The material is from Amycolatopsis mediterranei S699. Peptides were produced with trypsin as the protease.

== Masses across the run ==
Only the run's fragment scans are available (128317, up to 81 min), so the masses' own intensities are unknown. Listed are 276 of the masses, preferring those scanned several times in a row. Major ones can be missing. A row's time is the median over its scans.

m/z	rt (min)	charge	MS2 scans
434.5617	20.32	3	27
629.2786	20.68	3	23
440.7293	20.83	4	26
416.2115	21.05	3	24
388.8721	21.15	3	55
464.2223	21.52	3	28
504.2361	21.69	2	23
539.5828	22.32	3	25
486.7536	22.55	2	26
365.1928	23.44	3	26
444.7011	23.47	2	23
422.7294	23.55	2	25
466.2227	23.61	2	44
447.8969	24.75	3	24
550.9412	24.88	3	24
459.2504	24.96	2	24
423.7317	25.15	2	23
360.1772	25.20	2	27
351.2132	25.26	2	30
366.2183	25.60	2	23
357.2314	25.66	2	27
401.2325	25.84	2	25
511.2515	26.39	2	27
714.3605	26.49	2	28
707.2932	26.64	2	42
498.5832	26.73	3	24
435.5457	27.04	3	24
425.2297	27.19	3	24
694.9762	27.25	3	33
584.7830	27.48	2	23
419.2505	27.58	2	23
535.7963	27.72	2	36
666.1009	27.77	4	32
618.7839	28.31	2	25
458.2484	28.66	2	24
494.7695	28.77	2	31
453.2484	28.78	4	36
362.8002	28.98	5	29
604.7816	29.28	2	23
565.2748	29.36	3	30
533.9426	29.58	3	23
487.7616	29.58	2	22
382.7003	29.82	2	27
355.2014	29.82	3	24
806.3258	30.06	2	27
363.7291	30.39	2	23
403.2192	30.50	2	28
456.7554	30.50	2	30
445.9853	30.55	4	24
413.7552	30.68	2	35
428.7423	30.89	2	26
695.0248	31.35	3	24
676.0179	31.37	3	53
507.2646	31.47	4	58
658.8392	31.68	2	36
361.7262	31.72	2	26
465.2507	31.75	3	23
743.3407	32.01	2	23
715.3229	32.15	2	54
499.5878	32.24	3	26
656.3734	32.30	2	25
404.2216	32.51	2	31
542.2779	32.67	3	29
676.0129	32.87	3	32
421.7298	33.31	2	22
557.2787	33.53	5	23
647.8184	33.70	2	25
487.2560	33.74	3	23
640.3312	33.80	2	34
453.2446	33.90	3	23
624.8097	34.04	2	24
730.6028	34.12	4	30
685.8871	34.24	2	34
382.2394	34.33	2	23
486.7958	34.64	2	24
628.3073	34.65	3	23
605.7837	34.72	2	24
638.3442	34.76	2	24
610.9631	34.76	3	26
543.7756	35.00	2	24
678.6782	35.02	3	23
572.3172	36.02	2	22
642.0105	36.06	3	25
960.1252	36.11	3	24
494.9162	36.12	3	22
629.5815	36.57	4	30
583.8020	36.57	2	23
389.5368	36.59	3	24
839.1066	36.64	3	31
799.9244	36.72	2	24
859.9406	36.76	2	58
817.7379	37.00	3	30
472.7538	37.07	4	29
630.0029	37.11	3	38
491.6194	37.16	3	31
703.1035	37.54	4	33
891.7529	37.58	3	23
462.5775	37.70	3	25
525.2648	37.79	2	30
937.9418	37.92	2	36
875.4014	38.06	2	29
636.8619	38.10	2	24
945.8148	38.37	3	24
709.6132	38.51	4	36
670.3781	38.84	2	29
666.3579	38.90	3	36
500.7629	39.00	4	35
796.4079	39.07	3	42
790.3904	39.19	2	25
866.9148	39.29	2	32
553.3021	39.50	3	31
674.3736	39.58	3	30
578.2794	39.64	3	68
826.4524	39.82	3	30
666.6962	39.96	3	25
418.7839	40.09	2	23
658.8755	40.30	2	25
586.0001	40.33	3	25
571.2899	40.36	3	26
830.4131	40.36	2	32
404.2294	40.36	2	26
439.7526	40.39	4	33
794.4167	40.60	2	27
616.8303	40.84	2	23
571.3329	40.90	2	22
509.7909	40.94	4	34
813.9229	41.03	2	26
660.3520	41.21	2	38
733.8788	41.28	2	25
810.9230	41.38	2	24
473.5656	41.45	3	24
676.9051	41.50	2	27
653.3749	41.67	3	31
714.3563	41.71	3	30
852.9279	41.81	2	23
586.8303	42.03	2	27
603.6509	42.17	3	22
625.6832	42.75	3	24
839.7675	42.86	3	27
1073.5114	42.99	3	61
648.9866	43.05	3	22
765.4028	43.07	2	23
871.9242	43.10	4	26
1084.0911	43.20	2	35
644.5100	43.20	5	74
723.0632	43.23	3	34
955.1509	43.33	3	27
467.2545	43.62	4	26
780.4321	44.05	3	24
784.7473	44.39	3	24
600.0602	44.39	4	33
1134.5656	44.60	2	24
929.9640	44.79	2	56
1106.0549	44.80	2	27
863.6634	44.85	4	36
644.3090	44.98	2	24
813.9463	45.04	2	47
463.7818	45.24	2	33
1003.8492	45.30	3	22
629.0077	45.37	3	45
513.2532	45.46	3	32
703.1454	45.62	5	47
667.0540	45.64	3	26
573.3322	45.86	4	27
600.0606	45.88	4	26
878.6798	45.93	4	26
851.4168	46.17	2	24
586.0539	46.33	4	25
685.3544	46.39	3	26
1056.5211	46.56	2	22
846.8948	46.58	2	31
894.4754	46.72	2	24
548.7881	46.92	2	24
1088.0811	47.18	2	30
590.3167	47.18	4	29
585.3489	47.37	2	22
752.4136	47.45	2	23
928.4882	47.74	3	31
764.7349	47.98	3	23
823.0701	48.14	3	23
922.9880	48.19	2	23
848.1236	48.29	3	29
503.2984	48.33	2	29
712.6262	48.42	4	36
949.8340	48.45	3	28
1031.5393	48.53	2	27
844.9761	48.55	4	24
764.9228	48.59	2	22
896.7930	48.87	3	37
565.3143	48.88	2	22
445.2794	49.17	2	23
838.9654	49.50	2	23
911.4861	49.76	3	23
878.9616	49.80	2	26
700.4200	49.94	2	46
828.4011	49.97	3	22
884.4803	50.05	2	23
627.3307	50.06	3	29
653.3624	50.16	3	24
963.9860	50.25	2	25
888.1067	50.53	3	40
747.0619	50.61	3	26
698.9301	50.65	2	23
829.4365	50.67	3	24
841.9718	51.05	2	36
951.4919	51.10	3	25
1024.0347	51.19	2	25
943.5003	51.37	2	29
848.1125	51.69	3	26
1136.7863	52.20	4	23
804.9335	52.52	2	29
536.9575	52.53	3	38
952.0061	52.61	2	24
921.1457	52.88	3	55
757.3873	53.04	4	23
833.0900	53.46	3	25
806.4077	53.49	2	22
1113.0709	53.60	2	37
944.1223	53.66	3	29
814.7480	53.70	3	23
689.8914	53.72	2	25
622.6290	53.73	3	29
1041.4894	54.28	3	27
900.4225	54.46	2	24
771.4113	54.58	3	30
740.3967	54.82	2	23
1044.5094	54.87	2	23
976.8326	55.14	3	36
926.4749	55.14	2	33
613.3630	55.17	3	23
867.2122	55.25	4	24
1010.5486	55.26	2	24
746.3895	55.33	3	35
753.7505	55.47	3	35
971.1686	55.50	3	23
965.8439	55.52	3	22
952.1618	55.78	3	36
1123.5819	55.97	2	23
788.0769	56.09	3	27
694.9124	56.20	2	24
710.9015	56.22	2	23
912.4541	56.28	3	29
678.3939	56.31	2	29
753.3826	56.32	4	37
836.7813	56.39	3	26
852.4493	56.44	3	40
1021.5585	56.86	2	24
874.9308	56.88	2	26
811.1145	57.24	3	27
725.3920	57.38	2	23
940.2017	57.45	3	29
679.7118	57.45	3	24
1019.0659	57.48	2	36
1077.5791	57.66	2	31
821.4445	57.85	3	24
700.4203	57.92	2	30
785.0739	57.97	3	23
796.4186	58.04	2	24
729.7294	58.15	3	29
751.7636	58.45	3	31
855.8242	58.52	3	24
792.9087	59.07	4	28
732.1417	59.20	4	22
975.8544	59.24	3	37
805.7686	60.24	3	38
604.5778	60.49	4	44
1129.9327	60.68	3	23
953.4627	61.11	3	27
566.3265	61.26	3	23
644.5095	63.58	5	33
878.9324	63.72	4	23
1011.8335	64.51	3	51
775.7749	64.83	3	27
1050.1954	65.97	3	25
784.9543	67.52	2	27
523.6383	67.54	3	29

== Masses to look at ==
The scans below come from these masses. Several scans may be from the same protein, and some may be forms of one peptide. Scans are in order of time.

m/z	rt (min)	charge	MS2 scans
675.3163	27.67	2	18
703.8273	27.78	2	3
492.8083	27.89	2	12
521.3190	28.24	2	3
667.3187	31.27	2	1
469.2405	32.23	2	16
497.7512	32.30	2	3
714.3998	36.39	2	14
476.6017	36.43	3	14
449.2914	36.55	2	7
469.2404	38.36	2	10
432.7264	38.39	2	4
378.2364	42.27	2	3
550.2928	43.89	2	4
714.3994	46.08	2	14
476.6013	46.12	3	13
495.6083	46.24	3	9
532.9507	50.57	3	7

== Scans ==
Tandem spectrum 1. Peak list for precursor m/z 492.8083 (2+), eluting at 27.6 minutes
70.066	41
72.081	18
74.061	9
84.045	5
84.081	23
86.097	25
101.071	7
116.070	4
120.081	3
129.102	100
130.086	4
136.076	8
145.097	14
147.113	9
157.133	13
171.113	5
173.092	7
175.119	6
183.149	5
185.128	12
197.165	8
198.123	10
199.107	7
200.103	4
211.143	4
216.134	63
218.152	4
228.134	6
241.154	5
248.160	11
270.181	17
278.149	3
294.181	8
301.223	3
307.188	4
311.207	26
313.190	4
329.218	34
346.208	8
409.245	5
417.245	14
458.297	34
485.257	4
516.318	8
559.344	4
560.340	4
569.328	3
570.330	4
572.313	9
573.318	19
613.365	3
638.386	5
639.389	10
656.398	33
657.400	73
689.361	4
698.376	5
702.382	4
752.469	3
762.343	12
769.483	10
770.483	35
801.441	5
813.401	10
Likeliest peptide: SKLPTPITK
Probability: 99%
Close rivals: none
Ions assigned:
70.066	41	P immonium
72.081	18	?
74.061	9	T immonium
84.045	5	?
84.081	23	K-NH3 immonium
86.097	25	L/I immonium
101.071	7	?
116.070	4	?
120.081	3	?
129.102	100	y1-H2O
130.086	4	y1-NH3
136.076	8	?
145.097	14	?
147.113	9	y1
157.133	13	?
171.113	5	?
173.092	7	?
175.119	6	?
183.149	5	?
185.128	12	?
197.165	8	?
198.123	10	b2-H2O
199.107	7	b2-NH3
200.103	4	?
211.143	4	?
216.134	63	b2
218.152	4	?
228.134	6	?
241.154	5	?
248.160	11	y2
270.181	17	?
278.149	3	?
294.181	8	?
301.223	3	a3
307.188	4	?
311.207	26	b3-H2O
313.190	4	?
329.218	34	b3
346.208	8	?
409.245	5	b4-NH3
417.245	14	?
458.297	34	y4
485.257	4	?
516.318	8	?
559.344	4	y5
560.340	4	?
569.328	3	?
570.330	4	?
572.313	9	?
573.318	19	?
613.365	3	?
638.386	5	y6-H2O
639.389	10	?
656.398	33	y6
657.400	73	?
689.361	4	?
698.376	5	?
702.382	4	?
752.469	3	?
762.343	12	?
769.483	10	y7
770.483	35	?
801.441	5	?
813.401	10	?

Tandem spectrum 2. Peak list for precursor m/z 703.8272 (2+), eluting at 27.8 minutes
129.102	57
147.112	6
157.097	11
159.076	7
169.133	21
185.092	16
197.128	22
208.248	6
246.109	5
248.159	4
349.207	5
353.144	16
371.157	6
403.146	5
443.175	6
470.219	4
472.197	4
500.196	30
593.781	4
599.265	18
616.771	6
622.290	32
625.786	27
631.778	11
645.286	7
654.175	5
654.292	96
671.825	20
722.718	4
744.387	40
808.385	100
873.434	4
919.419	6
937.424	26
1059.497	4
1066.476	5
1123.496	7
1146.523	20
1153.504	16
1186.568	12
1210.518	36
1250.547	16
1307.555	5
Likeliest peptide: VPSE[Carbamidomethyl]EPNTM[Oxidation]TTK
Probability: 50%
Close rivals: [Carbamidomethyl]-VPSEEPNTM[Oxidation]TTK, probability 20%
The doubt is over which residue is modified.
Ions assigned (top candidate):
129.102	57	y1-H2O
147.112	6	y1
157.097	11	internal PS-CO
159.076	7	?
169.133	21	a2
185.092	16	internal PS
197.128	22	b2
208.248	6	?
246.109	5	?
248.159	4	y2
349.207	5	y3
353.144	16	internal PSE[Carbamidomethyl]-H2O
371.157	6	internal PSE[Carbamidomethyl]
403.146	5	internal SE[Carbamidomethyl]E
443.175	6	?
470.219	4	b4
472.197	4	?
500.196	30	internal PSE[Carbamidomethyl]E
593.781	4	?
599.265	18	b5
616.771	6	?
622.290	32	y11-CH4SO^2
625.786	27	?
631.778	11	?
645.286	7	y11-H2O^2
654.175	5	?
654.292	96	y11^2
671.825	20	precursor-CH4SO^2
722.718	4	?
744.387	40	y7-CH4SO
808.385	100	y7
873.434	4	y8-CH4SO
919.419	6	y8-H2O
937.424	26	y8
1059.497	4	y9-CH4SO
1066.476	5	?
1123.496	7	y9
1146.523	20	y10-CH4SO
1153.504	16	?
1186.568	12	?
1210.518	36	y10
1250.547	16	?
1307.555	5	y11

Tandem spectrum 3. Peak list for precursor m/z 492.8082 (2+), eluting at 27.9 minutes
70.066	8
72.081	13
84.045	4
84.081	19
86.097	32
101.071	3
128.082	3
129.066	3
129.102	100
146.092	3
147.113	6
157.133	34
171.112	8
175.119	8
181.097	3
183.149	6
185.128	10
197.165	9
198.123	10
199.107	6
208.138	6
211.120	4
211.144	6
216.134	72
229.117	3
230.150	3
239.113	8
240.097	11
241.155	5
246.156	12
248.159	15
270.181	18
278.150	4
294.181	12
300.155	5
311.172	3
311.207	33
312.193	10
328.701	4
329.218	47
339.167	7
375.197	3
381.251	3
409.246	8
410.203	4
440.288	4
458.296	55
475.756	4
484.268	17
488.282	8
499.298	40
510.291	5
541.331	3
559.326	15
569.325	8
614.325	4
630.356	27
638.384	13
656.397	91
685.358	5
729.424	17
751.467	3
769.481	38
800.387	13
Same precursor as scan 1 and at about the same time. The peaks in common include that scan's b2, b3, y1, y2, y4, y6 and y7.
Likeliest peptide: SKLPTPITK
Probability: 99%
Close rivals: none
Ions assigned:
70.066	8	P immonium
72.081	13	?
84.045	4	?
84.081	19	K-NH3 immonium
86.097	32	L/I immonium
101.071	3	?
128.082	3	?
129.066	3	?
129.102	100	y1-H2O
146.092	3	?
147.113	6	y1
157.133	34	?
171.112	8	?
175.119	8	?
181.097	3	?
183.149	6	internal LP-CO
185.128	10	?
197.165	9	?
198.123	10	b2-H2O
199.107	6	b2-NH3
208.138	6	?
211.120	4	?
211.144	6	internal LP
216.134	72	b2
229.117	3	?
230.150	3	y2-H2O
239.113	8	?
240.097	11	?
241.155	5	?
246.156	12	?
248.159	15	y2
270.181	18	?
278.150	4	?
294.181	12	?
300.155	5	?
311.172	3	?
311.207	33	b3-H2O
312.193	10	b3-NH3
328.701	4	y6^2
329.218	47	b3
339.167	7	?
375.197	3	?
381.251	3	?
409.246	8	b4-NH3
410.203	4	?
440.288	4	y4-H2O
458.296	55	y4
475.756	4	?
484.268	17	?
488.282	8	?
499.298	40	?
510.291	5	b5-NH3
541.331	3	y5-H2O
559.326	15	?
569.325	8	?
614.325	4	?
630.356	27	?
638.384	13	y6-H2O
656.397	91	y6
685.358	5	?
729.424	17	?
751.467	3	y7-H2O
769.481	38	y7
800.387	13	?

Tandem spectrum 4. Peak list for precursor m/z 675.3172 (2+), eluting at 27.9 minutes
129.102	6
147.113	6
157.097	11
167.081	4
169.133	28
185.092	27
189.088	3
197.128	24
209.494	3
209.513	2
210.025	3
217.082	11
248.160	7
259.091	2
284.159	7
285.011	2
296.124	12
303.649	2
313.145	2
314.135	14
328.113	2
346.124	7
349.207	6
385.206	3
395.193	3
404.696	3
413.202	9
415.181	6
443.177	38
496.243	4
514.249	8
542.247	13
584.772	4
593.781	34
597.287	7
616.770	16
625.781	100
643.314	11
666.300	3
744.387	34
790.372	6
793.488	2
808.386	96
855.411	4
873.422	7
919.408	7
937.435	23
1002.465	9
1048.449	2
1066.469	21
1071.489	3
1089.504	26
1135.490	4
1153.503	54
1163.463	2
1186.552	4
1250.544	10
Likeliest peptide: VPSEEPNTM[Oxidation]TTK
Probability: 99%
Close rivals: none
Ions assigned:
129.102	6	y1-H2O
147.113	6	y1
157.097	11	internal PS-CO
167.081	4	internal PS-H2O
169.133	28	a2
185.092	27	internal PS
189.088	3	internal SE-CO
197.128	24	b2
209.494	3	?
209.513	2	?
210.025	3	?
217.082	11	internal SE
248.160	7	y2
259.091	2	internal EE
284.159	7	b3
285.011	2	?
296.124	12	internal PSE-H2O
303.649	2	?
313.145	2	?
314.135	14	internal PSE
328.113	2	internal SEE-H2O
346.124	7	internal SEE
349.207	6	y3
385.206	3	a4
395.193	3	b4-H2O
404.696	3	y7^2
413.202	9	b4
415.181	6	?
443.177	38	internal PSEE
496.243	4	y4
514.249	8	a5
542.247	13	b5
584.772	4	?
593.781	34	y11-CH4SO^2
597.287	7	y5
616.770	16	y11-H2O^2
625.781	100	y11^2
643.314	11	precursor-CH4SO^2
666.300	3	?
744.387	34	y7-CH4SO
790.372	6	y7-H2O
793.488	2	?
808.386	96	y7
855.411	4	?
873.422	7	?
919.408	7	y8-H2O
937.435	23	y8
1002.465	9	y9-CH4SO
1048.449	2	y9-H2O
1066.469	21	y9
1071.489	3	?
1089.504	26	y10-CH4SO
1135.490	4	y10-H2O
1153.503	54	y10
1163.463	2	?
1186.552	4	y11-CH4SO
1250.544	10	y11

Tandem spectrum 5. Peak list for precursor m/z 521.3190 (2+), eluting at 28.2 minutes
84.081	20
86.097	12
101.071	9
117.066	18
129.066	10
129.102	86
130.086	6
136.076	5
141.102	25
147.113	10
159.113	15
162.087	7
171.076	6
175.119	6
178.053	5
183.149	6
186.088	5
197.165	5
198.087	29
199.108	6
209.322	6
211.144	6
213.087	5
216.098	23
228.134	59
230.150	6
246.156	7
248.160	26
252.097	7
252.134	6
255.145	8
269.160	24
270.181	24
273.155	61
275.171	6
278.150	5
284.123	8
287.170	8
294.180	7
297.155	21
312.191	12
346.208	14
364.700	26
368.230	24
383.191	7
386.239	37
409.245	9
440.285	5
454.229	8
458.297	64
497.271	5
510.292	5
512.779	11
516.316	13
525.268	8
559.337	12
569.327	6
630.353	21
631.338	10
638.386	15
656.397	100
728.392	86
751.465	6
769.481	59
Against scan 1, this peptide measures about 57.02 Da heavier. The peaks in common include that scan's y1, y2, y4, y6 and y7. Moved by the same mass: scan 1's b2 to 273.155, b3 to 386.239.
Likeliest peptide: [Carbamidomethyl]-SKLPTPITK
Probability: 70%
Close rivals: none
Ions assigned:
84.081	20	K-NH3 immonium
86.097	12	L/I immonium
101.071	9	?
117.066	18	a1
129.066	10	?
129.102	86	y1-H2O
130.086	6	y1-NH3
136.076	5	?
141.102	25	?
147.113	10	y1
159.113	15	?
162.087	7	?
171.076	6	?
175.119	6	?
178.053	5	?
183.149	6	?
186.088	5	?
197.165	5	?
198.087	29	?
199.108	6	?
209.322	6	?
211.144	6	?
213.087	5	?
216.098	23	?
228.134	59	?
230.150	6	y2-H2O
246.156	7	?
248.160	26	y2
252.097	7	?
252.134	6	?
255.145	8	b2-H2O
269.160	24	?
270.181	24	?
273.155	61	b2
275.171	6	?
278.150	5	?
284.123	8	?
287.170	8	?
294.180	7	internal LPT-H2O
297.155	21	?
312.191	12	internal LPT
346.208	14	?
364.700	26	?
368.230	24	b3-H2O
383.191	7	?
386.239	37	b3
409.245	9	internal LPTP
440.285	5	y4-H2O
454.229	8	?
458.297	64	y4
497.271	5	?
510.292	5	internal PTPIT
512.779	11	?
516.316	13	?
525.268	8	?
559.337	12	?
569.327	6	?
630.353	21	?
631.338	10	?
638.386	15	y6-H2O
656.397	100	y6
728.392	86	?
751.465	6	y7-H2O
769.481	59	y7

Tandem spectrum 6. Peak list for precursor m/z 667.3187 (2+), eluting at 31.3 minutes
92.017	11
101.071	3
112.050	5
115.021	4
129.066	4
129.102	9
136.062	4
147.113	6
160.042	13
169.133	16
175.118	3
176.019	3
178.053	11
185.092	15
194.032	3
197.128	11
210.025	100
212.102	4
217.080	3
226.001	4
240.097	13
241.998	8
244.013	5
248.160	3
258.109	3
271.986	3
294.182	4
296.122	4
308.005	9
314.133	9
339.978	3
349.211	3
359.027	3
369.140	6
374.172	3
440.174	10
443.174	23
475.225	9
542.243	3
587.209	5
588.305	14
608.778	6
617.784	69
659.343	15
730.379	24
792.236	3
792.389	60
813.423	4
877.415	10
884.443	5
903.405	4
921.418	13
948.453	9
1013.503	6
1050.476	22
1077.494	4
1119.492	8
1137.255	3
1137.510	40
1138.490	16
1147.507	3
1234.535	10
Relative to scan 4, this peptide measures about 16.00 Da lighter. Recurring here: that scan's b2, b5, y1, y2 and y3. Shifted by that mass, divided by the ion's charge: scan 4's y7 to 792.389, y9 to 1050.476, y10 to 1137.510, y11^2 to 617.784.
Likeliest peptide: VPSEEPNTMTTK
Probability: 99%
Close rivals: none
Ions assigned:
92.017	11	?
101.071	3	?
112.050	5	?
115.021	4	?
129.066	4	?
129.102	9	y1-H2O
136.062	4	?
147.113	6	y1
160.042	13	?
169.133	16	a2
175.118	3	?
176.019	3	?
178.053	11	?
185.092	15	?
194.032	3	?
197.128	11	b2
210.025	100	?
212.102	4	?
217.080	3	?
226.001	4	?
240.097	13	?
241.998	8	?
244.013	5	?
248.160	3	y2
258.109	3	?
271.986	3	?
294.182	4	?
296.122	4	internal PSE-H2O
308.005	9	?
314.133	9	internal PSE
339.978	3	?
349.211	3	y3
359.027	3	?
369.140	6	?
374.172	3	?
440.174	10	?
443.174	23	internal PSEE
475.225	9	?
542.243	3	b5
587.209	5	?
588.305	14	?
608.778	6	y11-H2O^2
617.784	69	y11^2
659.343	15	?
730.379	24	?
792.236	3	?
792.389	60	y7
813.423	4	?
877.415	10	?
884.443	5	?
903.405	4	?
921.418	13	?
948.453	9	?
1013.503	6	?
1050.476	22	y9
1077.494	4	?
1119.492	8	y10-H2O
1137.255	3	?
1137.510	40	y10
1138.490	16	?
1147.507	3	?
1234.535	10	?
Likely interfering peptide: EQEAM[Oxidation]AALNEGR, charge 2, m/z 667.80; its peaks: y1 175.118, b2 258.109, y4 475.225, y6 659.343, y7 730.379, y8 877.415, y9 948.453, y10 1077.494

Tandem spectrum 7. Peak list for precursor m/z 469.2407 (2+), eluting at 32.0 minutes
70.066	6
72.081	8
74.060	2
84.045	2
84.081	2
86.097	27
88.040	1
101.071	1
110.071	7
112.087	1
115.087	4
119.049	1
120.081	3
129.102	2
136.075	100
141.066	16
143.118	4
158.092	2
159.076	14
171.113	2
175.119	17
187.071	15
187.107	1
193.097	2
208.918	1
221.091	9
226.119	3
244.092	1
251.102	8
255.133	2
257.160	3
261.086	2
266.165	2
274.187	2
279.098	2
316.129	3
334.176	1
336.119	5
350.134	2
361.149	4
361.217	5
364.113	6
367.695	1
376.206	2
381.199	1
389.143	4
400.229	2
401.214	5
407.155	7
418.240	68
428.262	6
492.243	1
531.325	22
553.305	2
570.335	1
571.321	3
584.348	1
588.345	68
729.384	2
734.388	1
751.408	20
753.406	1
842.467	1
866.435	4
Likeliest peptide: ADYGIGSVR
Probability: 99%
Close rivals: none
Ions assigned:
70.066	6	?
72.081	8	V immonium
74.060	2	?
84.045	2	?
84.081	2	?
86.097	27	L/I immonium
88.040	1	D immonium
101.071	1	?
110.071	7	?
112.087	1	R-NH3 immonium
115.087	4	?
119.049	1	?
120.081	3	?
129.102	2	?
136.075	100	Y immonium
141.066	16	?
143.118	4	internal GI-CO
158.092	2	y1-NH3
159.076	14	a2
171.113	2	internal GI
175.119	17	y1
187.071	15	b2
187.107	1	internal SV
193.097	2	internal YG-CO
208.918	1	?
221.091	9	internal YG
226.119	3	?
244.092	1	?
251.102	8	internal DY-CO
255.133	2	?
257.160	3	y2-NH3
261.086	2	?
266.165	2	y5^2
274.187	2	y2
279.098	2	internal DY
316.129	3	?
334.176	1	internal YGI
336.119	5	internal DYG
350.134	2	b3
361.149	4	?
361.217	5	y3
364.113	6	?
367.695	1	y7-NH3^2
376.206	2	y7^2
381.199	1	?
389.143	4	b4-H2O
400.229	2	y4-H2O
401.214	5	y4-NH3
407.155	7	b4
418.240	68	y4
428.262	6	?
492.243	1	?
531.325	22	y5
553.305	2	?
570.335	1	y6-H2O
571.321	3	y6-NH3
584.348	1	?
588.345	68	y6
729.384	2	?
734.388	1	y7-NH3
751.408	20	y7
753.406	1	?
842.467	1	?
866.435	4	y8

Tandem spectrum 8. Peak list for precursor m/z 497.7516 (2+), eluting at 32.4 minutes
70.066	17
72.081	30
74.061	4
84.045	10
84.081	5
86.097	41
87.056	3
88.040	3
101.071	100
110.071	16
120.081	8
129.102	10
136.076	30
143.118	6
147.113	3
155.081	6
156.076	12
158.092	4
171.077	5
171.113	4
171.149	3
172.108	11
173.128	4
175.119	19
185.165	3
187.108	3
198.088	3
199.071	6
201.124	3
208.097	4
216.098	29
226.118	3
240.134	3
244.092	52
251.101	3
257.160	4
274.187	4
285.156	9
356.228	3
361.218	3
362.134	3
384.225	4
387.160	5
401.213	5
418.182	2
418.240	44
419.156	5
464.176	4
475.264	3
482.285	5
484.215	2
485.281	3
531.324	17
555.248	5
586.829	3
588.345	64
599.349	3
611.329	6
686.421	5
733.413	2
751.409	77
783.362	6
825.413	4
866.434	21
Compared with scan 7, the neutral mass is about 57.02 Da heavier. The peaks in common include that scan's y1, y2, y3, y4, y5, y6, y7 and y8. Moved by the same mass: scan 7's b2 to 244.092, b4 to 464.176.
Likeliest peptide: [Carbamidomethyl]-ADYGIGSVR
Probability: 85%
Close rivals: none
Ions assigned:
70.066	17	?
72.081	30	V immonium
74.061	4	?
84.045	10	?
84.081	5	?
86.097	41	L/I immonium
87.056	3	?
88.040	3	D immonium
101.071	100	a1
110.071	16	?
120.081	8	?
129.102	10	?
136.076	30	Y immonium
143.118	6	internal GI-CO
147.113	3	?
155.081	6	?
156.076	12	?
158.092	4	y1-NH3
171.077	5	?
171.113	4	internal GI
171.149	3	?
172.108	11	?
173.128	4	?
175.119	19	y1
185.165	3	?
187.108	3	internal SV
198.088	3	?
199.071	6	?
201.124	3	?
208.097	4	?
216.098	29	a2
226.118	3	?
240.134	3	?
244.092	52	b2
251.101	3	?
257.160	4	y2-NH3
274.187	4	y2
285.156	9	?
356.228	3	?
361.218	3	y3
362.134	3	?
384.225	4	?
387.160	5	?
401.213	5	y4-NH3
418.182	2	?
418.240	44	y4
419.156	5	?
464.176	4	b4
475.264	3	?
482.285	5	?
484.215	2	?
485.281	3	?
531.324	17	y5
555.248	5	?
586.829	3	?
588.345	64	y6
599.349	3	?
611.329	6	?
686.421	5	?
733.413	2	?
751.409	77	y7
783.362	6	?
825.413	4	?
866.434	21	y8

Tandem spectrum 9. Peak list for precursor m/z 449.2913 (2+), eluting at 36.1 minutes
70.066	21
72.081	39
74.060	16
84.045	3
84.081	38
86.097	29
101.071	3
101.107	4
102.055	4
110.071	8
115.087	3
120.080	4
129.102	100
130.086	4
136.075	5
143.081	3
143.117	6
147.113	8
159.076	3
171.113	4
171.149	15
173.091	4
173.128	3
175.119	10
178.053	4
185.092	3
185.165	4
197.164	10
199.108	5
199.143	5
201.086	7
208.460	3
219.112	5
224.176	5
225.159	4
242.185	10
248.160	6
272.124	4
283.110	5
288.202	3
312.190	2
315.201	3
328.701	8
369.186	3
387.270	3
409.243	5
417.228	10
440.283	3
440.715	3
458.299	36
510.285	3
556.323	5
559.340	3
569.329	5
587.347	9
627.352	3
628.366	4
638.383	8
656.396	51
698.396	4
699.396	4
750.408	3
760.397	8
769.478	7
Relative to scan 3, the neutral mass is about 87.03 Da lighter. Recurring here: that scan's y1, y2, y4, y6, y6^2 and y7. Shifted by that mass: that scan's b3 to 242.185 (b2 here).
Likeliest peptide: KLPTPITK
Probability: 99%
Close rivals: none
Ions assigned:
70.066	21	P immonium
72.081	39	?
74.060	16	T immonium
84.045	3	?
84.081	38	K-NH3 immonium
86.097	29	L/I immonium
101.071	3	?
101.107	4	a1
102.055	4	?
110.071	8	?
115.087	3	?
120.080	4	?
129.102	100	y1-H2O
130.086	4	y1-NH3
136.075	5	?
143.081	3	?
143.117	6	?
147.113	8	y1
159.076	3	?
171.113	4	?
171.149	15	?
173.091	4	?
173.128	3	?
175.119	10	?
178.053	4	?
185.092	3	?
185.165	4	?
197.164	10	?
199.108	5	?
199.143	5	?
201.086	7	?
208.460	3	?
219.112	5	?
224.176	5	b2-H2O
225.159	4	b2-NH3
242.185	10	b2
248.160	6	y2
272.124	4	?
283.110	5	?
288.202	3	?
312.190	2	internal LPT
315.201	3	?
328.701	8	y6^2
369.186	3	?
387.270	3	?
409.243	5	internal LPTP
417.228	10	?
440.283	3	b4
440.715	3	?
458.299	36	y4
510.285	3	?
556.323	5	?
559.340	3	y5
569.329	5	?
587.347	9	?
627.352	3	?
628.366	4	?
638.383	8	y6-H2O
656.396	51	y6
698.396	4	?
699.396	4	?
750.408	3	?
760.397	8	?
769.478	7	y7

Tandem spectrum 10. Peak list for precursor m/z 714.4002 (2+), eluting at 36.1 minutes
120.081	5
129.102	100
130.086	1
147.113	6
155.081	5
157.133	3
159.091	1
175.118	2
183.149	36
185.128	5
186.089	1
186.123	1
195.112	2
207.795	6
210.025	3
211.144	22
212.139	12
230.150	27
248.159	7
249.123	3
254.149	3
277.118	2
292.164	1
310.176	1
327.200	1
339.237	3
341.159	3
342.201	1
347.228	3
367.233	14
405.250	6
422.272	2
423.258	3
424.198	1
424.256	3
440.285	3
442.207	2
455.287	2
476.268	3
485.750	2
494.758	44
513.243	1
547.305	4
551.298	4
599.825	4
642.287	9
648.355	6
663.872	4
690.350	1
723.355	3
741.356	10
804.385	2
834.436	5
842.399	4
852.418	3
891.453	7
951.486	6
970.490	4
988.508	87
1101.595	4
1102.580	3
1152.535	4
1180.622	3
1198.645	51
Likeliest peptide: TKPLPGWTAEVTK
Probability: 99%
Close rivals: none
Ions assigned:
120.081	5	?
129.102	100	y1-H2O
130.086	1	y1-NH3
147.113	6	y1
155.081	5	internal PG
157.133	3	?
159.091	1	W immonium
175.118	2	?
183.149	36	internal PL-CO
185.128	5	?
186.089	1	?
186.123	1	?
195.112	2	?
207.795	6	?
210.025	3	?
211.144	22	internal PL
212.139	12	b2-H2O
230.150	27	b2
248.159	7	y2
249.123	3	?
254.149	3	?
277.118	2	?
292.164	1	?
310.176	1	b3-NH3
327.200	1	b3
339.237	3	internal KPL
341.159	3	internal PGW
342.201	1	?
347.228	3	y3
367.233	14	?
405.250	6	?
422.272	2	b4-H2O
423.258	3	b4-NH3
424.198	1	?
424.256	3	?
440.285	3	b4
442.207	2	internal PGWT
455.287	2	?
476.268	3	y4
485.750	2	y9-H2O^2
494.758	44	y9^2
513.243	1	internal PGWTA
547.305	4	y5
551.298	4	y10^2
599.825	4	y11^2
642.287	9	internal PGWTAE
648.355	6	y6
663.872	4	y12^2
690.350	1	?
723.355	3	?
741.356	10	?
804.385	2	?
834.436	5	y7
842.399	4	?
852.418	3	?
891.453	7	y8
951.486	6	?
970.490	4	y9-H2O
988.508	87	y9
1101.595	4	y10
1102.580	3	?
1152.535	4	?
1180.622	3	b11
1198.645	51	y11

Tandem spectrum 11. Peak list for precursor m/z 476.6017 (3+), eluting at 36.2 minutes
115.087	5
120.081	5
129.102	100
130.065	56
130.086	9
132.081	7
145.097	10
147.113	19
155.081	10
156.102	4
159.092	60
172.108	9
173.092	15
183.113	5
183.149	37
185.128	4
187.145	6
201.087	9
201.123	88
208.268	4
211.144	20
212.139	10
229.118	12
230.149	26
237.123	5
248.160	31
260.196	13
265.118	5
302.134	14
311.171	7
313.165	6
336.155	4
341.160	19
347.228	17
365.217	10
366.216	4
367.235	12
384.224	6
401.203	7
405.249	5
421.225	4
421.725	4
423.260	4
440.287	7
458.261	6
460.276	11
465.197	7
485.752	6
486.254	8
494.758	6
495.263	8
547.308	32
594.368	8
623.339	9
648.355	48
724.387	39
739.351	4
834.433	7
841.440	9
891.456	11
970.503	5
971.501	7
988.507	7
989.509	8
The same neutral mass as scan 10, at another charge and at about the same time. Shared peaks include that scan's y2, y3, y5, y6, y7, y8, y9 and y9^2.
Likeliest peptide: TKPLPGWTAEVTK
Probability: 99%
Close rivals: none
Ions assigned:
115.087	5	?
120.081	5	?
129.102	100	y1-H2O
130.065	56	?
130.086	9	y1-NH3
132.081	7	?
145.097	10	?
147.113	19	y1
155.081	10	?
156.102	4	?
159.092	60	W immonium
172.108	9	?
173.092	15	?
183.113	5	?
183.149	37	?
185.128	4	?
187.145	6	?
201.087	9	?
201.123	88	?
208.268	4	?
211.144	20	?
212.139	10	b2-H2O
229.118	12	?
230.149	26	b2
237.123	5	?
248.160	31	y2
260.196	13	?
265.118	5	?
302.134	14	internal TAE
311.171	7	?
313.165	6	?
336.155	4	?
341.160	19	internal PGW
347.228	17	y3
365.217	10	internal PLPG
366.216	4	?
367.235	12	?
384.224	6	?
401.203	7	internal TAEV
405.249	5	?
421.225	4	?
421.725	4	?
423.260	4	b4-NH3
440.287	7	b4
458.261	6	y4-H2O
460.276	11	?
465.197	7	?
485.752	6	y9-H2O^2
486.254	8	y9-H2O^2 M+1
494.758	6	y9^2
495.263	8	y9^2 M+1
547.308	32	y5
594.368	8	?
623.339	9	?
648.355	48	y6
724.387	39	?
739.351	4	?
834.433	7	y7
841.440	9	?
891.456	11	y8
970.503	5	y9-H2O
971.501	7	?
988.507	7	y9
989.509	8	y9 M+1

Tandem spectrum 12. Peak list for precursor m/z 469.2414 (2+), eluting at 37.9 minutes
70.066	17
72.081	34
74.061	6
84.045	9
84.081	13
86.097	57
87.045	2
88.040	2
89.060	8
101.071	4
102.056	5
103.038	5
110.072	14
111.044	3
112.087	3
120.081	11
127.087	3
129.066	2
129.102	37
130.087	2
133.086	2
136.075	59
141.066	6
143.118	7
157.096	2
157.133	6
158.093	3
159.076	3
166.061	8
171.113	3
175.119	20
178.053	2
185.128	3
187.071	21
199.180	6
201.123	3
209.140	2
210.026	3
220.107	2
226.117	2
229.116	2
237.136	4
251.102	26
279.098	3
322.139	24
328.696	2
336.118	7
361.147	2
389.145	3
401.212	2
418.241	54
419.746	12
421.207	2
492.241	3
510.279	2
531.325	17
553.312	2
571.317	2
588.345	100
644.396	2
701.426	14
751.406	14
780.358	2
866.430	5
Same precursor as scan 7, but 6 min later. The peaks in common include that scan's b2, y1, y4, y5, y6, y7 and y8.
Likeliest peptide: ADYGIGSVR
Probability: 99%
Close rivals: none
Ions assigned:
70.066	17	?
72.081	34	V immonium
74.061	6	?
84.045	9	?
84.081	13	?
86.097	57	L/I immonium
87.045	2	?
88.040	2	D immonium
89.060	8	?
101.071	4	?
102.056	5	?
103.038	5	?
110.072	14	?
111.044	3	?
112.087	3	R-NH3 immonium
120.081	11	?
127.087	3	?
129.066	2	?
129.102	37	?
130.087	2	?
133.086	2	?
136.075	59	Y immonium
141.066	6	?
143.118	7	internal GI-CO
157.096	2	?
157.133	6	?
158.093	3	y1-NH3
159.076	3	a2
166.061	8	?
171.113	3	internal GI
175.119	20	y1
178.053	2	?
185.128	3	?
187.071	21	b2
199.180	6	?
201.123	3	?
209.140	2	?
210.026	3	?
220.107	2	?
226.117	2	?
229.116	2	?
237.136	4	?
251.102	26	internal DY-CO
279.098	3	internal DY
322.139	24	a3
328.696	2	?
336.118	7	internal DYG
361.147	2	?
389.145	3	b4-H2O
401.212	2	y4-NH3
418.241	54	y4
419.746	12	?
421.207	2	?
492.241	3	?
510.279	2	?
531.325	17	y5
553.312	2	?
571.317	2	y6-NH3
588.345	100	y6
644.396	2	?
701.426	14	?
751.406	14	y7
780.358	2	?
866.430	5	y8

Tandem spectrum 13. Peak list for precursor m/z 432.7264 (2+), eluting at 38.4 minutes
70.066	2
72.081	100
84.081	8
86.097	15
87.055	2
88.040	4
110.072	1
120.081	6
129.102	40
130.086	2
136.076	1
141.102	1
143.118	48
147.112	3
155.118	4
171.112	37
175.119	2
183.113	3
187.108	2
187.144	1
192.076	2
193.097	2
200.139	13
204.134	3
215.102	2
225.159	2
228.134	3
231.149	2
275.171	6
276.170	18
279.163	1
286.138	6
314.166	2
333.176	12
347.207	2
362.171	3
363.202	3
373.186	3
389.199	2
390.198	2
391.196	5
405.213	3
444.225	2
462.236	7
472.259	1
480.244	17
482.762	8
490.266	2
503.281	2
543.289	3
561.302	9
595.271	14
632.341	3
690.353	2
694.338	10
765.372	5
Likeliest peptide: VAVDFKAD
Probability: 99%
Close rivals: none
Ions assigned:
70.066	2	?
72.081	100	V immonium
84.081	8	K-NH3 immonium
86.097	15	?
87.055	2	?
88.040	4	D immonium
110.072	1	?
120.081	6	F immonium
129.102	40	?
130.086	2	?
136.076	1	?
141.102	1	?
143.118	48	a2
147.112	3	?
155.118	4	?
171.112	37	b2
175.119	2	?
183.113	3	?
187.108	2	internal VD-CO
187.144	1	?
192.076	2	?
193.097	2	?
200.139	13	internal KA
204.134	3	?
215.102	2	internal VD
225.159	2	?
228.134	3	?
231.149	2	?
275.171	6	?
276.170	18	internal FK
279.163	1	?
286.138	6	internal AVD
314.166	2	?
333.176	12	y3
347.207	2	internal FKA
362.171	3	internal VDF
363.202	3	?
373.186	3	?
389.199	2	?
390.198	2	?
391.196	5	internal DFK
405.213	3	?
444.225	2	?
462.236	7	y4-H2O
472.259	1	?
480.244	17	y4
482.762	8	?
490.266	2	internal VDFK
503.281	2	?
543.289	3	?
561.302	9	?
595.271	14	y5
632.341	3	?
690.353	2	?
694.338	10	y6
765.372	5	y7

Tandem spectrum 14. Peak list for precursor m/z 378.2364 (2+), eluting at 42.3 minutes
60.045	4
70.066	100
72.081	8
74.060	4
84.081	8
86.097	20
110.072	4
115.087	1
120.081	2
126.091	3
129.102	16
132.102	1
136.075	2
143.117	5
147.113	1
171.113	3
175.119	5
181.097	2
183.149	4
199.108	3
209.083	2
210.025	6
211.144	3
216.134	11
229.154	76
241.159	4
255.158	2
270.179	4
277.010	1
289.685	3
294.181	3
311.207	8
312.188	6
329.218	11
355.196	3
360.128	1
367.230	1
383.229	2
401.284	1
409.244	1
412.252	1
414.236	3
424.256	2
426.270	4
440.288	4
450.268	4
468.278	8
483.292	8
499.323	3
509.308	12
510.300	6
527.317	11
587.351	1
Relative to scan 3, this peptide measures about 229.14 Da lighter. The peaks in common include that scan's b2 and b3. Moved by the same mass: that scan's y4 to 229.154 (y2 here).
Likeliest peptide: SKLPTPI
Probability: 95%
Close rivals: none
Ions assigned:
60.045	4	a1
70.066	100	P immonium
72.081	8	?
74.060	4	T immonium
84.081	8	K-NH3 immonium
86.097	20	L/I immonium
110.072	4	?
115.087	1	?
120.081	2	?
126.091	3	?
129.102	16	?
132.102	1	y1
136.075	2	?
143.117	5	?
147.113	1	?
171.113	3	?
175.119	5	?
181.097	2	?
183.149	4	?
199.108	3	b2-NH3
209.083	2	?
210.025	6	?
211.144	3	y2-H2O
216.134	11	b2
229.154	76	y2
241.159	4	?
255.158	2	b5-H2O^2
270.179	4	?
277.010	1	?
289.685	3	?
294.181	3	?
311.207	8	b3-H2O
312.188	6	b3-NH3
329.218	11	b3
355.196	3	?
360.128	1	?
367.230	1	?
383.229	2	?
401.284	1	?
409.244	1	b4-NH3
412.252	1	?
414.236	3	?
424.256	2	?
426.270	4	b4
440.288	4	internal KLPT
450.268	4	?
468.278	8	?
483.292	8	?
499.323	3	a5
509.308	12	b5-H2O
510.300	6	?
527.317	11	b5
587.351	1	?

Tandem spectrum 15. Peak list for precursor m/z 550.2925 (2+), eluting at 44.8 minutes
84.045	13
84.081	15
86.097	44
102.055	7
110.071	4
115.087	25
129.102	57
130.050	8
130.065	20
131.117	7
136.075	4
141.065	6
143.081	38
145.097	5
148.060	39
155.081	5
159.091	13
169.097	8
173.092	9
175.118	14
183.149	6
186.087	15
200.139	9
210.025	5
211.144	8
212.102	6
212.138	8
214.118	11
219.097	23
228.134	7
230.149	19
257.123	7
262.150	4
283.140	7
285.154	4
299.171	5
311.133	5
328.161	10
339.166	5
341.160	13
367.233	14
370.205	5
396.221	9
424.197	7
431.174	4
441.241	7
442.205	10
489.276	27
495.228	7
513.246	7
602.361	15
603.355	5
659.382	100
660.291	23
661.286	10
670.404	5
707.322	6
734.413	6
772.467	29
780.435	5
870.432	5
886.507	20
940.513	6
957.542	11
Against scan 11, the neutral mass is about 328.21 Da lighter. The peaks in common include that scan's b2. Moved by the same mass: scan 11's y5 to 219.097 (y2 here), y9 to 660.291 (y6 here).
Likeliest peptide: TKPLPGWTAE
Probability: 99%
Close rivals: none
Ions assigned:
84.045	13	E-H2O immonium
84.081	15	K-NH3 immonium
86.097	44	L/I immonium
102.055	7	E immonium
110.071	4	?
115.087	25	?
129.102	57	?
130.050	8	y1-H2O
130.065	20	?
131.117	7	?
136.075	4	?
141.065	6	?
143.081	38	?
145.097	5	?
148.060	39	y1
155.081	5	?
159.091	13	W immonium
169.097	8	?
173.092	9	?
175.118	14	?
183.149	6	?
186.087	15	?
200.139	9	?
210.025	5	?
211.144	8	?
212.102	6	?
212.138	8	b2-H2O
214.118	11	?
219.097	23	y2
228.134	7	?
230.149	19	b2
257.123	7	?
262.150	4	?
283.140	7	?
285.154	4	?
299.171	5	?
311.133	5	?
328.161	10	?
339.166	5	?
341.160	13	internal PGW
367.233	14	?
370.205	5	?
396.221	9	?
424.197	7	?
431.174	4	?
441.241	7	b8^2
442.205	10	internal PGWT
489.276	27	?
495.228	7	?
513.246	7	internal PGWTA
602.361	15	?
603.355	5	?
659.382	100	?
660.291	23	y6
661.286	10	?
670.404	5	?
707.322	6	?
734.413	6	?
772.467	29	?
780.435	5	b7
870.432	5	y8
886.507	20	?
940.513	6	?
957.542	11	?

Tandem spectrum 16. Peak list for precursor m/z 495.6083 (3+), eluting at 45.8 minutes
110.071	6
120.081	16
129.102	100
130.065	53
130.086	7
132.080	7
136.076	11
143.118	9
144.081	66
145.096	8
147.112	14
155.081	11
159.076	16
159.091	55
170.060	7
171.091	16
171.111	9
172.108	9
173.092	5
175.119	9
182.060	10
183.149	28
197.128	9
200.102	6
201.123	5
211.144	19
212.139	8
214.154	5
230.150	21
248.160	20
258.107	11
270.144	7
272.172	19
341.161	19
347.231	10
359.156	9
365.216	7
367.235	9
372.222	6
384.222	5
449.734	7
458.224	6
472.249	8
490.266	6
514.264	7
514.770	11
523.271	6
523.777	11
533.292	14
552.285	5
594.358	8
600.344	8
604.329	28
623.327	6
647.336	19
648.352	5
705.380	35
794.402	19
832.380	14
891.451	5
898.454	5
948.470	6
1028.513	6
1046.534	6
Compared with scan 10, the neutral mass is about 57.02 Da heavier. The peaks in common include scan 10's b2, y1, y2 and y3. Shifted by that mass: that scan's y4 to 533.292, y5 to 604.329, y6 to 705.380, y7 to 891.451, y8 to 948.470.
Likeliest peptide: TKPLPGWTAE[Carbamidomethyl]VTK
Probability: 90%
Close rivals: none
Ions assigned:
110.071	6	?
120.081	16	?
129.102	100	y1-H2O
130.065	53	?
130.086	7	y1-NH3
132.080	7	?
136.076	11	?
143.118	9	?
144.081	66	?
145.096	8	?
147.112	14	y1
155.081	11	?
159.076	16	?
159.091	55	W immonium
170.060	7	?
171.091	16	?
171.111	9	?
172.108	9	?
173.092	5	?
175.119	9	?
182.060	10	?
183.149	28	?
197.128	9	?
200.102	6	?
201.123	5	?
211.144	19	?
212.139	8	b2-H2O
214.154	5	?
230.150	21	b2
248.160	20	y2
258.107	11	?
270.144	7	?
272.172	19	?
341.161	19	internal PGW
347.231	10	y3
359.156	9	internal TAE[Carbamidomethyl]
365.216	7	internal PLPG
367.235	9	?
372.222	6	?
384.222	5	?
449.734	7	?
458.224	6	internal TAE[Carbamidomethyl]V
472.249	8	?
490.266	6	?
514.264	7	y9-H2O^2
514.770	11	?
523.271	6	y9^2
523.777	11	?
533.292	14	y4
552.285	5	?
594.358	8	b6
600.344	8	?
604.329	28	y5
623.327	6	?
647.336	19	?
648.352	5	?
705.380	35	y6
794.402	19	?
832.380	14	?
891.451	5	y7
898.454	5	?
948.470	6	y8
1028.513	6	y9-NH3
1046.534	6	?

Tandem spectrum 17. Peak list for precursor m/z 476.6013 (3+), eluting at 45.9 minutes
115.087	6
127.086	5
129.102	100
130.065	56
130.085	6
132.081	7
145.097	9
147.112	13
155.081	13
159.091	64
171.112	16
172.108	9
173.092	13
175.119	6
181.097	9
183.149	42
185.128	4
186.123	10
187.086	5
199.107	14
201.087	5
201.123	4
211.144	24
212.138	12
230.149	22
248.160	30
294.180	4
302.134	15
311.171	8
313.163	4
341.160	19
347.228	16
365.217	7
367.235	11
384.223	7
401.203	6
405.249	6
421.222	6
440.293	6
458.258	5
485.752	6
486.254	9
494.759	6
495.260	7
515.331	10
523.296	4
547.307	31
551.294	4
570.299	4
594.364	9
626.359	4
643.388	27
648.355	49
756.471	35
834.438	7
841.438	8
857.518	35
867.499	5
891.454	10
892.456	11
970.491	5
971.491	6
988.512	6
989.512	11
Same precursor as scan 11, but 10 min later. Shared peaks include that scan's y2, y3, y5, y6, y7, y8, y9 and y9^2.
Likeliest peptide: TKPLPGWTAEVTK
Probability: 99%
Close rivals: none
Ions assigned:
115.087	6	?
127.086	5	?
129.102	100	y1-H2O
130.065	56	?
130.085	6	y1-NH3
132.081	7	?
145.097	9	?
147.112	13	y1
155.081	13	?
159.091	64	W immonium
171.112	16	?
172.108	9	?
173.092	13	?
175.119	6	?
181.097	9	?
183.149	42	?
185.128	4	?
186.123	10	?
187.086	5	?
199.107	14	?
201.087	5	?
201.123	4	?
211.144	24	?
212.138	12	b2-H2O
230.149	22	b2
248.160	30	y2
294.180	4	?
302.134	15	internal TAE
311.171	8	?
313.163	4	?
341.160	19	internal PGW
347.228	16	y3
365.217	7	internal PLPG
367.235	11	?
384.223	7	?
401.203	6	internal TAEV
405.249	6	?
421.222	6	?
440.293	6	?
458.258	5	y4-H2O
485.752	6	y9-H2O^2
486.254	9	?
494.759	6	y9^2
495.260	7	y9^2 M+1
515.331	10	?
523.296	4	?
547.307	31	y5
551.294	4	y10^2
570.299	4	?
594.364	9	b6
626.359	4	?
643.388	27	?
648.355	49	y6
756.471	35	?
834.438	7	y7
841.438	8	?
857.518	35	?
867.499	5	?
891.454	10	y8
892.456	11	y8 M+1
970.491	5	y9-H2O
971.491	6	y9-H2O M+1
988.512	6	y9
989.512	11	?

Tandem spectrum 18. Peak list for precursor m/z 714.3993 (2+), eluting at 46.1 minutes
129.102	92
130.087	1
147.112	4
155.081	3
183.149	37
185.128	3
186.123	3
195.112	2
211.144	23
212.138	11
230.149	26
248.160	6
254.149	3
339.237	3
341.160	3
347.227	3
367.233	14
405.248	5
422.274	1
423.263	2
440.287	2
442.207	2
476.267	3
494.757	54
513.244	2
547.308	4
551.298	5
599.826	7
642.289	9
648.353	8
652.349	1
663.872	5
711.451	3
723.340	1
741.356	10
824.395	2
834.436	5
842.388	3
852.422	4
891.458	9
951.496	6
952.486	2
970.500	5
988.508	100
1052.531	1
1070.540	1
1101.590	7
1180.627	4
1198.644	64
Same neutral mass as scan 11, in a different charge state, but 10 min later. The peaks in common include that scan's y2, y3, y5, y6, y7, y8, y9 and y9^2.
Likeliest peptide: TKPLPGWTAEVTK
Probability: 99%
Close rivals: none
Ions assigned:
129.102	92	y1-H2O
130.087	1	y1-NH3
147.112	4	y1
155.081	3	internal PG
183.149	37	internal PL-CO
185.128	3	?
186.123	3	?
195.112	2	?
211.144	23	internal PL
212.138	11	b2-H2O
230.149	26	b2
248.160	6	y2
254.149	3	?
339.237	3	internal KPL
341.160	3	internal PGW
347.227	3	y3
367.233	14	?
405.248	5	?
422.274	1	b4-H2O
423.263	2	b4-NH3
440.287	2	b4
442.207	2	internal PGWT
476.267	3	y4
494.757	54	y9^2
513.244	2	internal PGWTA
547.308	4	y5
551.298	5	y10^2
599.826	7	y11^2
642.289	9	internal PGWTAE
648.353	8	y6
652.349	1	?
663.872	5	y12^2
711.451	3	?
723.340	1	?
741.356	10	?
824.395	2	?
834.436	5	y7
842.388	3	?
852.422	4	?
891.458	9	y8
951.496	6	?
952.486	2	?
970.500	5	y9-H2O
988.508	100	y9
1052.531	1	?
1070.540	1	?
1101.590	7	y10
1180.627	4	b11
1198.644	64	y11

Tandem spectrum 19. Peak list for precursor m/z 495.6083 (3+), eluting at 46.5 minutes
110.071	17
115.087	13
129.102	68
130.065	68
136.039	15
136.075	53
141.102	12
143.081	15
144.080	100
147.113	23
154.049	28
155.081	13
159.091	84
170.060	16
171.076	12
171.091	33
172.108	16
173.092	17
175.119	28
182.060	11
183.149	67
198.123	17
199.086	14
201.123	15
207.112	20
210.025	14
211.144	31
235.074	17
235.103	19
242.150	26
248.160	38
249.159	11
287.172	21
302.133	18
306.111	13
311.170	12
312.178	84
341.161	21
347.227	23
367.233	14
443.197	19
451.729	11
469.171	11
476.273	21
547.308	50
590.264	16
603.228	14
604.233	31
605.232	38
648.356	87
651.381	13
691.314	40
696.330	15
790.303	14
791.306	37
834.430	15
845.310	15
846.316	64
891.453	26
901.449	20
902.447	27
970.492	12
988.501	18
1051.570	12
The same precursor as scan 16. A modification may sit on another residue here, which would move the fragments between the two sites. The peaks in common include that scan's y1, y2 and y3.
Likeliest peptide: [Carbamidomethyl]-TKPLPGWTAEVTK
Probability: 65%
Close rivals: TK[Carbamidomethyl]PLPGWTAEVTK, probability 5%
The doubt is over which residue is modified.
Ions assigned (top candidate):
110.071	17	?
115.087	13	?
129.102	68	y1-H2O
130.065	68	?
136.039	15	?
136.075	53	?
141.102	12	?
143.081	15	?
144.080	100	?
147.113	23	y1
154.049	28	?
155.081	13	?
159.091	84	W immonium
170.060	16	?
171.076	12	?
171.091	33	?
172.108	16	?
173.092	17	?
175.119	28	?
182.060	11	?
183.149	67	?
198.123	17	?
199.086	14	?
201.123	15	?
207.112	20	?
210.025	14	?
211.144	31	?
235.074	17	?
235.103	19	?
242.150	26	?
248.160	38	y2
249.159	11	b4^2
287.172	21	b2
302.133	18	internal TAE
306.111	13	?
311.170	12	?
312.178	84	?
341.161	21	internal PGW
347.227	23	y3
367.233	14	?
443.197	19	?
451.729	11	?
469.171	11	?
476.273	21	y4
547.308	50	y5
590.264	16	?
603.228	14	?
604.233	31	?
605.232	38	?
648.356	87	y6
651.381	13	b6
691.314	40	?
696.330	15	?
790.303	14	?
791.306	37	?
834.430	15	y7
845.310	15	?
846.316	64	?
891.453	26	y8
901.449	20	?
902.447	27	?
970.492	12	y9-H2O
988.501	18	y9
1051.570	12	?

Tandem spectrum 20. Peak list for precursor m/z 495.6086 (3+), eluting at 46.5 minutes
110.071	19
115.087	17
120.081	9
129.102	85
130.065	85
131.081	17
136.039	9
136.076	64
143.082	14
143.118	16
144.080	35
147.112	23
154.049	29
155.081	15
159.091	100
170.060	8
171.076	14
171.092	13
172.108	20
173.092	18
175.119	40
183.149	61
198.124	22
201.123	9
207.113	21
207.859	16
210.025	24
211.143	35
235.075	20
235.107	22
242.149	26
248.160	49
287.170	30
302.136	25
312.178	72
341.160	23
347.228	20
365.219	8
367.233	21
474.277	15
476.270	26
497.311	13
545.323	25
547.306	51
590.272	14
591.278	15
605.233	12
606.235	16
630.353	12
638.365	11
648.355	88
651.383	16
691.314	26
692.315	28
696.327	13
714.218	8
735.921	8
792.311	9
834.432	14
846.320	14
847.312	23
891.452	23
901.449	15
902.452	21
Same precursor as scan 16. A modification may sit on another residue here, which would move the fragments between the two sites. The peaks in common include scan 16's y1, y2 and y3.
Likeliest peptide: [Carbamidomethyl]-TKPLPGWTAEVTK
Probability: 55%
Close rivals: TK[Carbamidomethyl]PLPGWTAEVTK, probability 10%
The doubt is over which residue is modified.
Ions assigned (top candidate):
110.071	19	?
115.087	17	?
120.081	9	?
129.102	85	y1-H2O
130.065	85	?
131.081	17	a1
136.039	9	?
136.076	64	?
143.082	14	?
143.118	16	?
144.080	35	?
147.112	23	y1
154.049	29	?
155.081	15	?
159.091	100	W immonium
170.060	8	?
171.076	14	?
171.092	13	?
172.108	20	?
173.092	18	?
175.119	40	?
183.149	61	?
198.124	22	?
201.123	9	?
207.113	21	?
207.859	16	?
210.025	24	?
211.143	35	?
235.075	20	?
235.107	22	?
242.149	26	?
248.160	49	y2
287.170	30	b2
302.136	25	internal TAE
312.178	72	?
341.160	23	internal PGW
347.228	20	y3
365.219	8	internal PLPG
367.233	21	?
474.277	15	?
476.270	26	y4
497.311	13	b4
545.323	25	?
547.306	51	y5
590.272	14	?
591.278	15	?
605.233	12	?
606.235	16	?
630.353	12	?
638.365	11	?
648.355	88	y6
651.383	16	b6
691.314	26	?
692.315	28	?
696.327	13	?
714.218	8	?
735.921	8	?
792.311	9	?
834.432	14	y7
846.320	14	?
847.312	23	?
891.452	23	y8
901.449	15	?
902.452	21	?

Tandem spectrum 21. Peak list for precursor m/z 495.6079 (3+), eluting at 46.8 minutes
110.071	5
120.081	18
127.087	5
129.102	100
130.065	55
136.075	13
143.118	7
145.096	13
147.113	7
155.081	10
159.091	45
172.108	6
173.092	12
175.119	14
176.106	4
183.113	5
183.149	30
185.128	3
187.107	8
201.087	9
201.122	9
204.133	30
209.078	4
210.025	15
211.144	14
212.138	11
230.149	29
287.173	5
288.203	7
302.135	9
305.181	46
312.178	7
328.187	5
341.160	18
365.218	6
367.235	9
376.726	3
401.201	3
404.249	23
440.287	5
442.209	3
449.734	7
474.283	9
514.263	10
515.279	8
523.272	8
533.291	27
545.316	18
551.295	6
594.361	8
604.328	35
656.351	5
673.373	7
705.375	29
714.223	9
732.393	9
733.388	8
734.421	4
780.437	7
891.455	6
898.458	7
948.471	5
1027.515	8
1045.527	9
Likeliest peptide: no peptide assigned

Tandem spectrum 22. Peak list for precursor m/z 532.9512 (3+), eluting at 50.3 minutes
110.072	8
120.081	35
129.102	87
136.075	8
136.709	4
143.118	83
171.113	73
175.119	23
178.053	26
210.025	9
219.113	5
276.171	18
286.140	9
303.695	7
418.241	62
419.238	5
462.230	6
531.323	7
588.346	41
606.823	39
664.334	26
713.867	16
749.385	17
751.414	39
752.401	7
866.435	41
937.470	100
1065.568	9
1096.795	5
Compared with scan 8, this peptide measures about 602.34 Da heavier. The peaks in common include that scan's y1, y4, y5, y6, y7 and y8.
Likeliest peptide: VAVDFKADYGIGSVR
Probability: 99%
Close rivals: none
Ions assigned:
110.072	8	?
120.081	35	F immonium
129.102	87	?
136.075	8	Y immonium
136.709	4	?
143.118	83	a2
171.113	73	b2
175.119	23	y1
178.053	26	?
210.025	9	?
219.113	5	?
276.171	18	internal FK
286.140	9	internal AVD
303.695	7	?
418.241	62	y4
419.238	5	?
462.230	6	internal DFKA
531.323	7	y5
588.346	41	y6
606.823	39	y11^2
664.334	26	y12^2
713.867	16	y13^2
749.385	17	y14^2
751.414	39	y7
752.401	7	?
866.435	41	y8
937.470	100	y9
1065.568	9	y10
1096.795	5	?

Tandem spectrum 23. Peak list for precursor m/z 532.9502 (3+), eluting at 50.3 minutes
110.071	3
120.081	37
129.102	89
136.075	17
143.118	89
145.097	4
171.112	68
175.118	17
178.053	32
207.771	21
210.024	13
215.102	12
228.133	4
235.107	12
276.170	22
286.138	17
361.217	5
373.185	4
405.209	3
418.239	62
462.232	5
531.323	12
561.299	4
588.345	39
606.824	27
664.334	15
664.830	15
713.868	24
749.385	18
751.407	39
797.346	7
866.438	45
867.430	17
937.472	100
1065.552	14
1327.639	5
The same precursor as scan 22 and at about the same time. The peaks in common include that scan's y6, y7, y8, y9, y11^2, y12^2, y13^2 and y14^2.
Likeliest peptide: VAVDFKADYGIGSVR
Probability: 99%
Close rivals: none
Ions assigned:
110.071	3	?
120.081	37	F immonium
129.102	89	?
136.075	17	Y immonium
143.118	89	a2
145.097	4	?
171.112	68	b2
175.118	17	y1
178.053	32	?
207.771	21	?
210.024	13	?
215.102	12	internal VD
228.133	4	internal GIG
235.107	12	?
276.170	22	internal FK
286.138	17	internal AVD
361.217	5	y3
373.185	4	?
405.209	3	?
418.239	62	y4
462.232	5	internal DFKA
531.323	12	y5
561.299	4	?
588.345	39	y6
606.824	27	y11^2
664.334	15	y12^2
664.830	15	y12^2 M+1
713.868	24	y13^2
749.385	18	y14^2
751.407	39	y7
797.346	7	?
866.438	45	y8
867.430	17	?
937.472	100	y9
1065.552	14	?
1327.639	5	?

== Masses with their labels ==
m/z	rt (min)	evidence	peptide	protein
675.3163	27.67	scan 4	VPSEEPNTM[Oxidation]TTK	YncI copper-binding domain-containing protein (A0A9R0NQ68)
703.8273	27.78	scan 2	VPSE[Carbamidomethyl]EPNTM[Oxidation]TTK (uncertain)	YncI copper-binding domain-containing protein (A0A9R0NQ68), if the peptide is right
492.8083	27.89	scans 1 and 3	SKLPTPITK	YncI copper-binding domain-containing protein (A0A9R0NQ68)
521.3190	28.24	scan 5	[Carbamidomethyl]-SKLPTPITK (uncertain)	YncI copper-binding domain-containing protein (A0A9R0NQ68), if the peptide is right
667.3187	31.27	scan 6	VPSEEPNTMTTK	YncI copper-binding domain-containing protein (A0A9R0NQ68)
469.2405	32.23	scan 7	ADYGIGSVR	YncI copper-binding domain-containing protein (A0A9R0NQ68)
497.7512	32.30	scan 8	[Carbamidomethyl]-ADYGIGSVR	YncI copper-binding domain-containing protein (A0A9R0NQ68)
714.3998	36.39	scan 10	TKPLPGWTAEVTK	YncI copper-binding domain-containing protein (A0A9R0NQ68)
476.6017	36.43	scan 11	TKPLPGWTAEVTK	YncI copper-binding domain-containing protein (A0A9R0NQ68)
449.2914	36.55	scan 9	KLPTPITK	YncI copper-binding domain-containing protein (A0A9R0NQ68)
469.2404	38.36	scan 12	ADYGIGSVR	YncI copper-binding domain-containing protein (A0A9R0NQ68)
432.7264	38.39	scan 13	VAVDFKAD	YncI copper-binding domain-containing protein (A0A9R0NQ68)
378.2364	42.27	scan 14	SKLPTPI	YncI copper-binding domain-containing protein (A0A9R0NQ68)
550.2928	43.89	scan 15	TKPLPGWTAE	YncI copper-binding domain-containing protein (A0A9R0NQ68)
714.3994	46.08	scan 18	TKPLPGWTAEVTK	YncI copper-binding domain-containing protein (A0A9R0NQ68)
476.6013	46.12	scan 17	TKPLPGWTAEVTK	YncI copper-binding domain-containing protein (A0A9R0NQ68)
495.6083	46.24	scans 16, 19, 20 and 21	TKPLPGWTAE[Carbamidomethyl]VTK	YncI copper-binding domain-containing protein (A0A9R0NQ68)
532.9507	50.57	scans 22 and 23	VAVDFKADYGIGSVR	YncI copper-binding domain-containing protein (A0A9R0NQ68)

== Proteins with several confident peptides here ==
- Scans 1, 3, 4, 6, 7, 8, 9, 10, 11, 12, 13, 14, 15, 16, 17, 18, 22 and 23: 9 peptides of YncI copper-binding domain-containing protein (RAM_00475, A0A9R0NQ68). These scans cover residues 52-100 of its 255 residues. Scans 2, 5, 19 and 20 may belong here too.